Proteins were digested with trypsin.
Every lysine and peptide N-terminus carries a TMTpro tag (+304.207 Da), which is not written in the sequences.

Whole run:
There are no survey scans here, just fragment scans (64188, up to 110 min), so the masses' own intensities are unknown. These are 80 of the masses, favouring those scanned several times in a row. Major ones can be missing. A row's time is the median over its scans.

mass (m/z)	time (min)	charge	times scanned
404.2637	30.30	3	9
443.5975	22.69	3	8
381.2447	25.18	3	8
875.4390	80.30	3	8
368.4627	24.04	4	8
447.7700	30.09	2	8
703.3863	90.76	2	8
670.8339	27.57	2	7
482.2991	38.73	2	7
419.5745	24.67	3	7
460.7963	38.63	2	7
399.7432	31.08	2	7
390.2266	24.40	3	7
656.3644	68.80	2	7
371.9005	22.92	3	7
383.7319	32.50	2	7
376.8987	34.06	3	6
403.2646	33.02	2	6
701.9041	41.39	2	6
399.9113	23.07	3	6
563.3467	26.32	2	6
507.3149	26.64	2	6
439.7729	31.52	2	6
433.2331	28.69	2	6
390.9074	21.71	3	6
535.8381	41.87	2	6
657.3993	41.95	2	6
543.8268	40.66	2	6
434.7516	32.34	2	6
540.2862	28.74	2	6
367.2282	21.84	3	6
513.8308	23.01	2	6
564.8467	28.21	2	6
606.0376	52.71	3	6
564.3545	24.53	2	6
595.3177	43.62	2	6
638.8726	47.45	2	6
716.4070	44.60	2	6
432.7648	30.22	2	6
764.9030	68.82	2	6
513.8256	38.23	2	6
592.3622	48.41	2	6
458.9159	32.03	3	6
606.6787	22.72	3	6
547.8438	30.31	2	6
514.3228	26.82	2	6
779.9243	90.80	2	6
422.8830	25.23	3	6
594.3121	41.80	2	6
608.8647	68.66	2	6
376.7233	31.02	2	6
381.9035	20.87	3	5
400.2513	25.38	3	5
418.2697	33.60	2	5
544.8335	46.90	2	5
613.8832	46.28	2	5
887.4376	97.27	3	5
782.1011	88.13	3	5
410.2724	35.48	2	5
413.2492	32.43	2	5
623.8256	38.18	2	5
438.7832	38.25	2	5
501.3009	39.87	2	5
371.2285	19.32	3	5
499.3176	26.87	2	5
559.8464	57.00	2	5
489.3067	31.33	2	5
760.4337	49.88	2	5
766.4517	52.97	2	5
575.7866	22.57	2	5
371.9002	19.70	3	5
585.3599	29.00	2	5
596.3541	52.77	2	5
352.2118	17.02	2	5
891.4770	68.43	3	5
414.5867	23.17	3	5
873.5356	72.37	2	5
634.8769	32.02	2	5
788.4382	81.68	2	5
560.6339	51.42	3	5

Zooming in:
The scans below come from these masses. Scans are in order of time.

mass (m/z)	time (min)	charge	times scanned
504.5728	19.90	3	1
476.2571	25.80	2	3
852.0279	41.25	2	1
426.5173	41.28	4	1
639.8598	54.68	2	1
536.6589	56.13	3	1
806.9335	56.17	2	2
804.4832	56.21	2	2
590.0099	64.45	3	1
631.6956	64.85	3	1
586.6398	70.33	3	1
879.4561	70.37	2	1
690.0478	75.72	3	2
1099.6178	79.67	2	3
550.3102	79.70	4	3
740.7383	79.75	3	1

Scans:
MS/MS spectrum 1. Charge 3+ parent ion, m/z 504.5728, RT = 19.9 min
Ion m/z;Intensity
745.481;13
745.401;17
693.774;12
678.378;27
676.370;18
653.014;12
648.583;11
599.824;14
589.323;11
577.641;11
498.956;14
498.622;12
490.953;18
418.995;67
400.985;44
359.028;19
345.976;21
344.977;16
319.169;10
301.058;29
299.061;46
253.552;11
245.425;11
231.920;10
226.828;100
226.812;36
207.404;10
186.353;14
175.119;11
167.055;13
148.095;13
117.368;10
What each peak is: no assignments
Peptide matches: unidentified

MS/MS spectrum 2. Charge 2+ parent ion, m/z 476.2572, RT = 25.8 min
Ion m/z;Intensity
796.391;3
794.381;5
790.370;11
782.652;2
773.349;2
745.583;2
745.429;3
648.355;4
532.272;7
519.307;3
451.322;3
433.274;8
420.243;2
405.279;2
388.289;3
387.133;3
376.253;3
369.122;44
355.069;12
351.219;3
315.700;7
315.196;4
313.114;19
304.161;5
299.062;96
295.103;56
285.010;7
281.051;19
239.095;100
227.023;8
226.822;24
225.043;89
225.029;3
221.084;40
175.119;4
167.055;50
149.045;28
What each peak is: no assignments
Peptide matches: unidentified

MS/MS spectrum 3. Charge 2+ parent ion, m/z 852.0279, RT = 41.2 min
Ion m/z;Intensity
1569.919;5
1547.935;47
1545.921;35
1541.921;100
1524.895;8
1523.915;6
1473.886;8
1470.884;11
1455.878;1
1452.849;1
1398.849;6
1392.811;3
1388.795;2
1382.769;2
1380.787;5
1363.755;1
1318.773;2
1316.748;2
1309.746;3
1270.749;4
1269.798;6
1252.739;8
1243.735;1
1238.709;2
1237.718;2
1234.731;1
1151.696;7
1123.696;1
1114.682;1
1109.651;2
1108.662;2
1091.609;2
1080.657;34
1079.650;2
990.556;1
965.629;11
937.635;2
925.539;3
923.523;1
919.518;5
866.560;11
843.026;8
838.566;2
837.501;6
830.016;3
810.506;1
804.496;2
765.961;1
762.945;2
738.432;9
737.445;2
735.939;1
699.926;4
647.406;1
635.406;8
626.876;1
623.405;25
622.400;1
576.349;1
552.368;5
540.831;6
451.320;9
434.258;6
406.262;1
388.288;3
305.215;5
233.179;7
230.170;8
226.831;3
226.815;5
What each peak is: 451.32 (y1+); 552.37 (y2+); 623.41 (y3+); 738.43 (y4+); 837.50 (y5+); 1269.80 (y6+); 635.41 (y6++); 434.26 (b1+); 866.56 (b2+); 965.63 (b3+); 1080.66 (b4+); 540.83 (b4++); 1151.70 (b5+); 576.35 (b5++); 1252.74 (b6+); 626.88 (b6++); 1234.73 (b6-H2O+); 406.26 (a1+); 838.57 (a2+); 937.64 (a3+); 1123.70 (a5+); 843.03 (parent-H2O++); 647.41 (internal KVD); 305.22 (intact tag)
Peptide matches:
  EKVDATK - 0.99

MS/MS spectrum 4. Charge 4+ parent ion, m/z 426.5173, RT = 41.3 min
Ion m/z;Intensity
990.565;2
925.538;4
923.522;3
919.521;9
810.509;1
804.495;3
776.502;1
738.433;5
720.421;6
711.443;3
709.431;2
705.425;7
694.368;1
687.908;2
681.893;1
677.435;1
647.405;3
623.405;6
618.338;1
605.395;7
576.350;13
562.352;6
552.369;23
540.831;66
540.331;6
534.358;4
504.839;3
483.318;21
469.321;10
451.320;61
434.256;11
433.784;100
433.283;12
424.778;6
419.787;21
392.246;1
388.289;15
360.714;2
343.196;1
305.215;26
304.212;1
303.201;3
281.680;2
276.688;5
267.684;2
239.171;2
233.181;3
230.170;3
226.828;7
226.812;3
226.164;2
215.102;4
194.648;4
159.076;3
Same neutral mass as scan 3, in a different charge state and at about the same time. The peaks in common include that scan's b1+, b4++, b5++, y1+, y2+, y3+ and y4+.
What each peak is: 451.32 (y1+); 226.16 (y1++); 552.37 (y2+); 276.69 (y2++); 623.41 (y3+); 738.43 (y4+); 434.26 (b1+); 433.78 (b2++); 483.32 (b3++); 540.83 (b4++); 576.35 (b5++); 534.36 (y2-H2O+); 267.68 (y2-H2O++); 605.40 (y3-H2O+); 303.20 (y3-H2O++); 720.42 (y4-H2O+); 360.71 (y4-H2O++); 424.78 (b2-H2O++); 215.10 (internal VD); 647.41 (internal KVD); 305.22 (intact tag)
Peptide matches:
  EKVDATK - 0.99

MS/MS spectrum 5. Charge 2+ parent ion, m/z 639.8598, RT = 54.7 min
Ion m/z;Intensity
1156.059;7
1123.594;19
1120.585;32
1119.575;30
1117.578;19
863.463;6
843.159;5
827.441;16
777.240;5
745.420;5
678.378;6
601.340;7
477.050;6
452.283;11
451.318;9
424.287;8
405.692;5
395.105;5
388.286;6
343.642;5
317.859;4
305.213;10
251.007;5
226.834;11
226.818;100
What each peak is: 601.34 (y5+); 827.44 (y7+); 452.28 (b1+); 678.38 (b3+); 863.46 (b5+); 424.29 (a1+); 305.21 (intact tag)
Peptide matches:
  FPENAQLR - 0.45

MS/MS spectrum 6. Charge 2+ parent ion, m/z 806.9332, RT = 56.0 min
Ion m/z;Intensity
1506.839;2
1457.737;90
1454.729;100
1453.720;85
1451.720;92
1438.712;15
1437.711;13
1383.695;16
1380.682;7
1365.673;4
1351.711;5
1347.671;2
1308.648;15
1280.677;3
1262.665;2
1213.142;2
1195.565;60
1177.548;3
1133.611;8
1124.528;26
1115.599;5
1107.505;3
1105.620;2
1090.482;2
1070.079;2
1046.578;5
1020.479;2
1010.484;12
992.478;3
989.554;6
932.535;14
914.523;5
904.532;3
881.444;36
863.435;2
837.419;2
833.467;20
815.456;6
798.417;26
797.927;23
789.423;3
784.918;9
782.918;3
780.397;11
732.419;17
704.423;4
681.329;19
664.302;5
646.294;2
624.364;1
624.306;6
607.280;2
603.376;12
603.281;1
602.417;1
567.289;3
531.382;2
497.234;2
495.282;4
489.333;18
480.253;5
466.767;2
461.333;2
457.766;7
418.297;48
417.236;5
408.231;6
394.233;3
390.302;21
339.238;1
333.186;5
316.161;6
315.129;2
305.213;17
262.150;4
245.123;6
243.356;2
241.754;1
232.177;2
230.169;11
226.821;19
What each peak is: 262.15 (y2+); 333.19 (y3+); 480.25 (y4+); 567.29 (y5+); 624.31 (y6+); 681.33 (y7+); 780.40 (y8+); 881.44 (y9+); 1010.48 (y10+); 1124.53 (y11+); 1195.57 (y12+); 418.30 (b1+); 489.33 (b2+); 603.38 (b3+); 732.42 (b4+); 833.47 (b5+); 932.54 (b6+); 989.55 (b7+); 1046.58 (b8+); 1133.61 (b9+); 1280.68 (b10+); 1351.71 (b11+); 245.12 (y2-NH3+); 316.16 (y3-NH3+); 607.28 (y6-NH3+); 664.30 (y7-NH3+); 863.44 (y9-H2O+); 992.48 (y10-H2O+); 497.23 (y10-NH3++); 1107.51 (y11-NH3+); 1177.55 (y12-H2O+); 815.46 (b5-H2O+); 914.52 (b6-H2O+); 1115.60 (b9-H2O+); 1262.67 (b10-H2O+); 390.30 (a1+); 704.42 (a4+); 1105.62 (a9+); 797.93 (parent-H2O++); 798.42 (parent-NH3++); 315.13 (internal ANE); 305.21 (intact tag)
Peptide matches:
  LANETVGGSFASR - 0.99

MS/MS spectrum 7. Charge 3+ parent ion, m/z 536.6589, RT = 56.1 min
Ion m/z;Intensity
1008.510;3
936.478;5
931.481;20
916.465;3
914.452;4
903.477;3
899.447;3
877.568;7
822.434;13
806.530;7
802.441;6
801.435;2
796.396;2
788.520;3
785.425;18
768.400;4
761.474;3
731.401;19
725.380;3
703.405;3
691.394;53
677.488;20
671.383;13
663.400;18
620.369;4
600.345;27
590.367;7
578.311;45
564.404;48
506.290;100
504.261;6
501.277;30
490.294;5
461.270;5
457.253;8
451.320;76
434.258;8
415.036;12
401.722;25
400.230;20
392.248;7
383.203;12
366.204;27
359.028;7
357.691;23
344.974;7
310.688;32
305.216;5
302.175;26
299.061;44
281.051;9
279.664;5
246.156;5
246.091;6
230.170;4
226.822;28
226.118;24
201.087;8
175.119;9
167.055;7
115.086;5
What each peak is: 451.32 (y1+); 564.40 (y2+); 677.49 (y3+); 806.53 (y4+); 877.57 (y5+); 392.25 (b1+); 506.29 (b2+); 731.40 (b4+); 802.44 (b5+); 931.48 (b6+); 788.52 (y4-H2O+); 914.45 (b6-NH3+); 703.41 (a4+); 305.22 (intact tag)
Peptide matches:
  SNPQAELIK - 0.99
Probable co-eluting peptide: ESGLMNAVTPQR (3+, m/z 536.29): 175.12 (y1+); 400.23 (y3+); 501.28 (y4+); 578.31 (b3+); 600.35 (y5+); 671.38 (y6+); 691.39 (b4+); 785.43 (y7+); 822.43 (b5+); 916.47 (y8+); 936.48 (b6+)

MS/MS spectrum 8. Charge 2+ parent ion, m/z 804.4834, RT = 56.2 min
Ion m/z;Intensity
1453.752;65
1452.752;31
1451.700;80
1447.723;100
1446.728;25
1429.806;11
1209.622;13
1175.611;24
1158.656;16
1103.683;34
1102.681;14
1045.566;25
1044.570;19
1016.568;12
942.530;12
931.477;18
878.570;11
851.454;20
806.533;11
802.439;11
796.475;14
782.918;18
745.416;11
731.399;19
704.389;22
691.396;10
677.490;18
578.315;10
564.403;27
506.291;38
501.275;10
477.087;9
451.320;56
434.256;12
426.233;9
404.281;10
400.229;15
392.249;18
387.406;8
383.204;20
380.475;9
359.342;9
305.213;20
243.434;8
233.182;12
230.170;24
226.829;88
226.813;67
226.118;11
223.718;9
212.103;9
The same neutral mass as scan 7, at another charge and at about the same time. The peaks in common include scan 7's b2+, b4+, b5+, b6+, y1+, y2+, y3+ and y4+.
What each peak is: 451.32 (y1+); 564.40 (y2+); 677.49 (y3+); 806.53 (y4+); 1102.68 (y7+); 392.25 (b1+); 506.29 (b2+); 731.40 (b4+); 802.44 (b5+); 931.48 (b6+); 1044.57 (b7+); 1016.57 (a7+); 305.21 (intact tag); 1045.57 (b7+ 13C)
Peptide matches:
  SNPQAELIK - 0.99
Probable co-eluting peptide: ESGLMNAVTPQR (2+, m/z 803.93): 400.23 (y3+); 501.28 (y4+); 578.32 (b3+); 691.40 (b4+)

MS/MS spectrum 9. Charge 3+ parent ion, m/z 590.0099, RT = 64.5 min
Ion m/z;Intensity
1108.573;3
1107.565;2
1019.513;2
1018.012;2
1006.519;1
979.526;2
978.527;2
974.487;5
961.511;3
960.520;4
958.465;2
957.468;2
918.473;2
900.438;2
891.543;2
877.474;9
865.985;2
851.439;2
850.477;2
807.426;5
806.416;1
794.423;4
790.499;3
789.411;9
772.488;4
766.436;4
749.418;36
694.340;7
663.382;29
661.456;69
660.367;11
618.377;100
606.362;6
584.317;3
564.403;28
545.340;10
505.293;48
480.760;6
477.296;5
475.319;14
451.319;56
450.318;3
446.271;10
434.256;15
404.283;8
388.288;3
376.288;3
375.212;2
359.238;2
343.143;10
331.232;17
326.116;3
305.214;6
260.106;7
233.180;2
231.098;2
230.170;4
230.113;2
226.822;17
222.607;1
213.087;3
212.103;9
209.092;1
What each peak is: 451.32 (y1+); 564.40 (y2+); 661.46 (y3+); 331.23 (y3++); 790.50 (y4+); 891.54 (y5+); 434.26 (b1+); 505.29 (b2+); 618.38 (b3+); 749.42 (b4+); 877.47 (b5+); 978.53 (b6+); 1107.57 (b7+); 772.49 (y4-H2O+); 960.52 (b6-H2O+); 477.30 (a2+); 212.10 (internal QT-H2O); 213.09 (internal TE-H2O); 230.11 (internal QT); 231.10 (internal TE); 260.11 (internal MQ); 305.21 (intact tag); 979.53 (b6+ 13C); 1108.57 (b7+ 13C)
Peptide matches:
  EAIMQTEPLK - 0.99
Probable co-eluting peptide: VAMGMGQEDVSALR (3+, m/z 589.97): 359.24 (y3+); 446.27 (y4+); 475.32 (b2+); 545.34 (y5+); 606.36 (b3+); 660.37 (y6+); 663.38 (b4+); 789.41 (y7+); 794.42 (b5+); 851.44 (b6+); 974.49 (y9+)

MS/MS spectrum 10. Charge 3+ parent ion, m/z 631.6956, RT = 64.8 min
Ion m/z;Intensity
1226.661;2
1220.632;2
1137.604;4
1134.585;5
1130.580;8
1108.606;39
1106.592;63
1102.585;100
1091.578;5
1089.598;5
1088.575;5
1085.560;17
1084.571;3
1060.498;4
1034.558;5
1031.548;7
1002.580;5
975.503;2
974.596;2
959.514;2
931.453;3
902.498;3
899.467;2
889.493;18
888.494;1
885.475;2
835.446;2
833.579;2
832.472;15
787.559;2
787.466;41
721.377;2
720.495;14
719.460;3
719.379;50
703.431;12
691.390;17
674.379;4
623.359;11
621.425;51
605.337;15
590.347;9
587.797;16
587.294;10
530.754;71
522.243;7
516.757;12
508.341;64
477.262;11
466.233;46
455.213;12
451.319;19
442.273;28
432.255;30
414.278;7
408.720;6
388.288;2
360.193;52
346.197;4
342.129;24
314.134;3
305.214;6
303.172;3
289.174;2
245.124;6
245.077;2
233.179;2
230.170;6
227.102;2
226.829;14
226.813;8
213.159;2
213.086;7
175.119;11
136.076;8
What each peak is: 451.32 (y1+); 508.34 (y2+); 621.43 (y3+); 720.50 (y4+); 833.58 (y5+); 442.27 (b1+); 605.34 (b2+); 303.17 (b2++); 719.38 (b3+); 360.19 (b3++); 408.72 (b4++); 931.45 (b5+); 466.23 (b5++); 1060.50 (b6+); 530.75 (b6++); 587.29 (b7++); 522.24 (b6-NH3++); 414.28 (a1+); 691.39 (a3+); 213.09 (internal PD); 213.16 (internal LV); 245.08 (internal DE); 342.13 (internal PDE); 455.21 (internal PDEL); 136.08 (imm(Y)); 305.21 (intact tag)
Peptide matches:
  HYNPDELVLGK - 0.50
  HYNPDEIVLGK - 0.50
Mass alone cannot separate the I and L versions.
Probable co-eluting peptide: GDLLEGISR (2+, m/z 632.36): 175.12 (y1+); 432.26 (y4+); 477.26 (b2+); 590.35 (b3+); 674.38 (y6+); 703.43 (b4+); 787.47 (y7+); 832.47 (b5+); 889.49 (b6+); 902.50 (y8+); 1002.58 (b7+)

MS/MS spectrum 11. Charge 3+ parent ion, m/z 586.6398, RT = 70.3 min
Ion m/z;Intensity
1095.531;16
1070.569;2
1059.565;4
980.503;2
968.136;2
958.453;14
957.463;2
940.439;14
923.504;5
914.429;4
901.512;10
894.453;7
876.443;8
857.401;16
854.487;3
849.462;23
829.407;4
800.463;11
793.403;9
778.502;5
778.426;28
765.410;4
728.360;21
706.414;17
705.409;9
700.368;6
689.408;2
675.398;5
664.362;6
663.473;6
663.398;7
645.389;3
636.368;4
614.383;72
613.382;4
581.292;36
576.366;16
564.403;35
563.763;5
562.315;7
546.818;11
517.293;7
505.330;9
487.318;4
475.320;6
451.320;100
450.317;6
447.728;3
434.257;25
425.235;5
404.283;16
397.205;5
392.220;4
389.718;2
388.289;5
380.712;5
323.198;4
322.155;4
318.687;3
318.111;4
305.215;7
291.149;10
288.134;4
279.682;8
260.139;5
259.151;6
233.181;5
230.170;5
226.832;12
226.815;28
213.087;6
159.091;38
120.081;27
What each peak is: 451.32 (y1+); 614.38 (y2+); 800.46 (y3+); 901.51 (y4+); 434.26 (b1+); 581.29 (b2+); 728.36 (b3+); 857.40 (b4+); 958.45 (b5+); 392.22 (y3-NH3++); 517.29 (b2-CH4SO+); 664.36 (b3-CH4SO+); 793.40 (b4-CH4SO+); 894.45 (b5-CH4SO+); 940.44 (b5-H2O+); 700.37 (a3+); 829.41 (a4+); 260.14 (internal TW-CO); 288.13 (internal TW); 120.08 (imm(F)); 159.09 (imm(W)); 305.22 (intact tag)
Peptide matches:
  EM[+15.9949]FETWYK - 0.99
Probable co-eluting peptide: VTASDAMDVIK (3+, m/z 586.67): 505.33 (b2+); 564.40 (y2+); 576.37 (b3+); 663.40 (b4+); 663.47 (y3+); 778.43 (b5+); 778.50 (y4+); 849.46 (b6+); 980.50 (b7+); 1095.53 (b8+)

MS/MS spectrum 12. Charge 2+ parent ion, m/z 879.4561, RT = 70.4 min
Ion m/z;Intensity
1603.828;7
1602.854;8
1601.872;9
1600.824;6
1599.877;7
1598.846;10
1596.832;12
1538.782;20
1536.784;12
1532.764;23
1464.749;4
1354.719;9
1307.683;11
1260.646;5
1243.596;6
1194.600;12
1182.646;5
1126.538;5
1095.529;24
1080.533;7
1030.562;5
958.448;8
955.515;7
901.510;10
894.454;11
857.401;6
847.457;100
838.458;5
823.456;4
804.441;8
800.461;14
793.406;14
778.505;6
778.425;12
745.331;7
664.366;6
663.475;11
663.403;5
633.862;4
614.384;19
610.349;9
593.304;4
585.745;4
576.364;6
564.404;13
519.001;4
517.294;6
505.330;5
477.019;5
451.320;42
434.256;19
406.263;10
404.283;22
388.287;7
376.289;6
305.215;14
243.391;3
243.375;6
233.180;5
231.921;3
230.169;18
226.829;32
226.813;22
Same neutral mass as scan 11, in a different charge state and at about the same time. The peaks in common include that scan's b1+, b4+, b5+, y1+, y2+, y3+ and y4+.
What each peak is: 451.32 (y1+); 614.38 (y2+); 800.46 (y3+); 901.51 (y4+); 1030.56 (y5+); 434.26 (b1+); 857.40 (b4+); 958.45 (b5+); 517.29 (b2-CH4SO+); 664.37 (b3-CH4SO+); 793.41 (b4-CH4SO+); 894.45 (b5-CH4SO+); 1080.53 (b6-CH4SO+); 1243.60 (b7-CH4SO+); 406.26 (a1+); 847.46 (parent-CH4SO++); 305.22 (intact tag)
Peptide matches:
  EM[+15.9949]FETWYK - 0.99
Probable co-eluting peptide: VTASDAMDVIK (2+, m/z 879.50): 505.33 (b2+); 564.40 (y2+); 576.36 (b3+); 663.40 (b4+); 663.48 (y3+); 778.43 (b5+); 1095.53 (b8+); 1194.60 (b9+); 1307.68 (b10+); 1354.72 (y10+)

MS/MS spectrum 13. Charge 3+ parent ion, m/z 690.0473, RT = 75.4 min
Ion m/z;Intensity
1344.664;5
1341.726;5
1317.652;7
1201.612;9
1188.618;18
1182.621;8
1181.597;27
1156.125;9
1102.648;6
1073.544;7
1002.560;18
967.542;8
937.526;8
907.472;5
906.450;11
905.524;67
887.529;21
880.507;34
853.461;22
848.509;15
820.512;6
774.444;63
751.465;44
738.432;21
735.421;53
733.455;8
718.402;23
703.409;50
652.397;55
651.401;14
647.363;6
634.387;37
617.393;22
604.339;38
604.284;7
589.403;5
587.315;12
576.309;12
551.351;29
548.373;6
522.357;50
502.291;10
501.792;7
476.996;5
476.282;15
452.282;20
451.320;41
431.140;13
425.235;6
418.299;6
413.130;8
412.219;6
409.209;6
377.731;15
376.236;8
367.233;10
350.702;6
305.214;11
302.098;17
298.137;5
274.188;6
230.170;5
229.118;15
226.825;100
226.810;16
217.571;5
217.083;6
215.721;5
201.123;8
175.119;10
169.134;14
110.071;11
What each peak is: 175.12 (y1+); 274.19 (y2+); 476.28 (y4+); 604.34 (y5+); 703.41 (y6+); 774.44 (y7+); 887.53 (y8+); 1002.56 (y9+); 1188.62 (y11+); 1317.65 (y12+); 452.28 (b1+); 551.35 (b2+); 652.40 (b3+); 751.47 (b4+); 880.51 (b5+); 937.53 (b6+); 1181.60 (b8+); 587.32 (y5-NH3+); 634.39 (b3-H2O+); 733.46 (b4-H2O+); 201.12 (internal VT); 229.12 (internal VE); 302.10 (internal GED); 431.14 (internal EGED); 305.21 (intact tag)
Peptide matches:
  FVTVEGEDLAVQTTVR - 0.99
Probable co-eluting peptide: LTTDIGPVIDSEAK (3+, m/z 689.73): 451.32 (y1+); 522.36 (y2+); 651.40 (y3+); 735.42 (b4+); 738.43 (y4+); 848.51 (b5+); 853.46 (y5+); 905.52 (b6+)

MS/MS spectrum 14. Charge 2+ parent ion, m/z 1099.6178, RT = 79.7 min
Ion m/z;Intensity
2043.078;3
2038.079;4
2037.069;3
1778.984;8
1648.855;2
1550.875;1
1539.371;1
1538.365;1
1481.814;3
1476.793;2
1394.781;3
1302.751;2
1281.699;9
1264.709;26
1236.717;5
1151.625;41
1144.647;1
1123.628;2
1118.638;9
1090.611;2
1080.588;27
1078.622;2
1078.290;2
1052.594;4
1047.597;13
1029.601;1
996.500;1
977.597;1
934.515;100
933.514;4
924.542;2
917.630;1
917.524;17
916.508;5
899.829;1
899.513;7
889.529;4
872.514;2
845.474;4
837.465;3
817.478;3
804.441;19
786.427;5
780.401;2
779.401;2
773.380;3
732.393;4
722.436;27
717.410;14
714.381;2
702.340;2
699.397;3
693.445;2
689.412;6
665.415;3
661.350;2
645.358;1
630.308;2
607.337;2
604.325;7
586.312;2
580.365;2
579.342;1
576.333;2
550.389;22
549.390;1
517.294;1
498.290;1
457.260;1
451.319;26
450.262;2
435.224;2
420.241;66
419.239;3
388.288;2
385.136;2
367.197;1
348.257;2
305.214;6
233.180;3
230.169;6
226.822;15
What each peak is: 451.32 (y1+); 550.39 (y2+); 665.42 (y3+); 722.44 (y4+); 837.47 (y5+); 934.52 (y6+); 1047.60 (y7+); 1118.64 (y8+); 1281.70 (y9+); 1394.78 (y10+); 1481.81 (y11+); 1778.98 (y14+); 420.24 (b1+); 517.29 (b2+); 604.33 (b3+); 717.41 (b4+); 804.44 (b5+); 917.52 (b6+); 1080.59 (b7+); 1151.63 (b8+); 1264.71 (b9+); 1476.79 (b11+); 916.51 (y6-H2O+); 586.31 (b3-H2O+); 699.40 (b4-H2O+); 786.43 (b5-H2O+); 899.51 (b6-H2O+); 576.33 (a3+); 689.41 (a4+); 889.53 (a6+); 1052.59 (a7+); 1123.63 (a8+); 1236.72 (a9+); 1090.61 (parent-H2O++); 385.14 (internal PDGD); 435.22 (internal SLYA); 498.29 (internal PSLSL); 305.21 (intact tag)
Peptide matches:
  DPSLSLYAIPDGDVK - 0.99
Probable co-eluting peptide: SNTPILVDGKDVM[+15.9949]PEVNAVLEK (3+, m/z 1099.62): 580.37 (y2+); 607.34 (b3+); 693.45 (y3+); 817.48 (b5+); 977.60 (y6+); 1144.65 (b8+); 1302.75 (y9+)

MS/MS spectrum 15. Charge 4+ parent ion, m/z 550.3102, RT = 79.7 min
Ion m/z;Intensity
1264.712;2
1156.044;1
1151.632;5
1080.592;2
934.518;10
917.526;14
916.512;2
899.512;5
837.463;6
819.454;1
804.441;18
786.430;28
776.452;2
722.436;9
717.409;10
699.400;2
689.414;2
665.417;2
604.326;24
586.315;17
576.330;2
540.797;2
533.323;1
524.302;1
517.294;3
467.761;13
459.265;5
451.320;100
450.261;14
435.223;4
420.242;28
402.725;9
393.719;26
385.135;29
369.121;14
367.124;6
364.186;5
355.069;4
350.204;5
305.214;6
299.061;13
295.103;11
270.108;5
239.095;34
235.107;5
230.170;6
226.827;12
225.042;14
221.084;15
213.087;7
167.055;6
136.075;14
Same neutral mass as scan 14, in a different charge state and at about the same time. Recurring here: scan 14's b7+, b8+, b9+, y1+, y3+, y4+, y5+ and y6+.
What each peak is: 451.32 (y1+); 665.42 (y3+); 722.44 (y4+); 837.46 (y5+); 934.52 (y6+); 467.76 (y6++); 524.30 (y7++); 420.24 (b1+); 517.29 (b2+); 604.33 (b3+); 717.41 (b4+); 804.44 (b5+); 917.53 (b6+); 1080.59 (b7+); 1151.63 (b8+); 1264.71 (b9+); 819.45 (y5-H2O+); 916.51 (y6-H2O+); 586.32 (b3-H2O+); 699.40 (b4-H2O+); 786.43 (b5-H2O+); 899.51 (b6-H2O+); 576.33 (a3+); 689.41 (a4+); 776.45 (a5+); 213.09 (internal PD); 235.11 (internal YA); 270.11 (internal PDG); 364.19 (internal SLY); 385.14 (internal PDGD); 435.22 (internal SLYA); 136.08 (imm(Y)); 305.21 (intact tag)
Peptide matches:
  DPSLSLYAIPDGDVK - 0.99

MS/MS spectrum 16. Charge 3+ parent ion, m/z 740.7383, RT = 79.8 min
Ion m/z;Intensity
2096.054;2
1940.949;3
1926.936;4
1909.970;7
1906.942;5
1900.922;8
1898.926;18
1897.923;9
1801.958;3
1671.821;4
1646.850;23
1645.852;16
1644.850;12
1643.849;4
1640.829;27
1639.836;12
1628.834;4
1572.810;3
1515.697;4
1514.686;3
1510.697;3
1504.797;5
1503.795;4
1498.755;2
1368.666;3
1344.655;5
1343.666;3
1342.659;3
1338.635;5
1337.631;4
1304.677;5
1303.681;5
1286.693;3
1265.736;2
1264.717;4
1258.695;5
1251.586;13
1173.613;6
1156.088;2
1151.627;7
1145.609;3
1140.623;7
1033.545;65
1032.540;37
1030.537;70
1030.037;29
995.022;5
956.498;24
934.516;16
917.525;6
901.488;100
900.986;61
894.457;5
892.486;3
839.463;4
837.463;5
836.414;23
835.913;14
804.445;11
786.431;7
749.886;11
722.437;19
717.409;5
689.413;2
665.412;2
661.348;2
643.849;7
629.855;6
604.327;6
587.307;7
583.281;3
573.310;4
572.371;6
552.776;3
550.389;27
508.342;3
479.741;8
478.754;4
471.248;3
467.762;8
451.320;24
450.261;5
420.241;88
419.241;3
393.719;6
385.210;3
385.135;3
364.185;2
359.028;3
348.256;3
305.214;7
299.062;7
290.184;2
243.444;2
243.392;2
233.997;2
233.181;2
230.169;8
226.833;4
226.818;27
What each peak is: no assignments
Peptide matches: no peptide assigned

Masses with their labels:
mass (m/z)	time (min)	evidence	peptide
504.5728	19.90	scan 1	unlabelled
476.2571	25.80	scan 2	unlabelled
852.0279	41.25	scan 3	EKVDATK
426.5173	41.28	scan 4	EKVDATK
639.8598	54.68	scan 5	FPENAQLR (only a guess)
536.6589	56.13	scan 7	SNPQAELIK
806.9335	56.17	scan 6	LANETVGGSFASR
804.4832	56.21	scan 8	SNPQAELIK
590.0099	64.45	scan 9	EAIMQTEPLK
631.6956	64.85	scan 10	HYNPDELVLGK (I or L uncertain)
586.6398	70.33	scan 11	EM[+15.9949]FETWYK
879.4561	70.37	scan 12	EM[+15.9949]FETWYK
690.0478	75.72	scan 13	FVTVEGEDLAVQTTVR
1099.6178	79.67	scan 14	DPSLSLYAIPDGDVK
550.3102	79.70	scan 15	DPSLSLYAIPDGDVK
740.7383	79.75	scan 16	unlabelled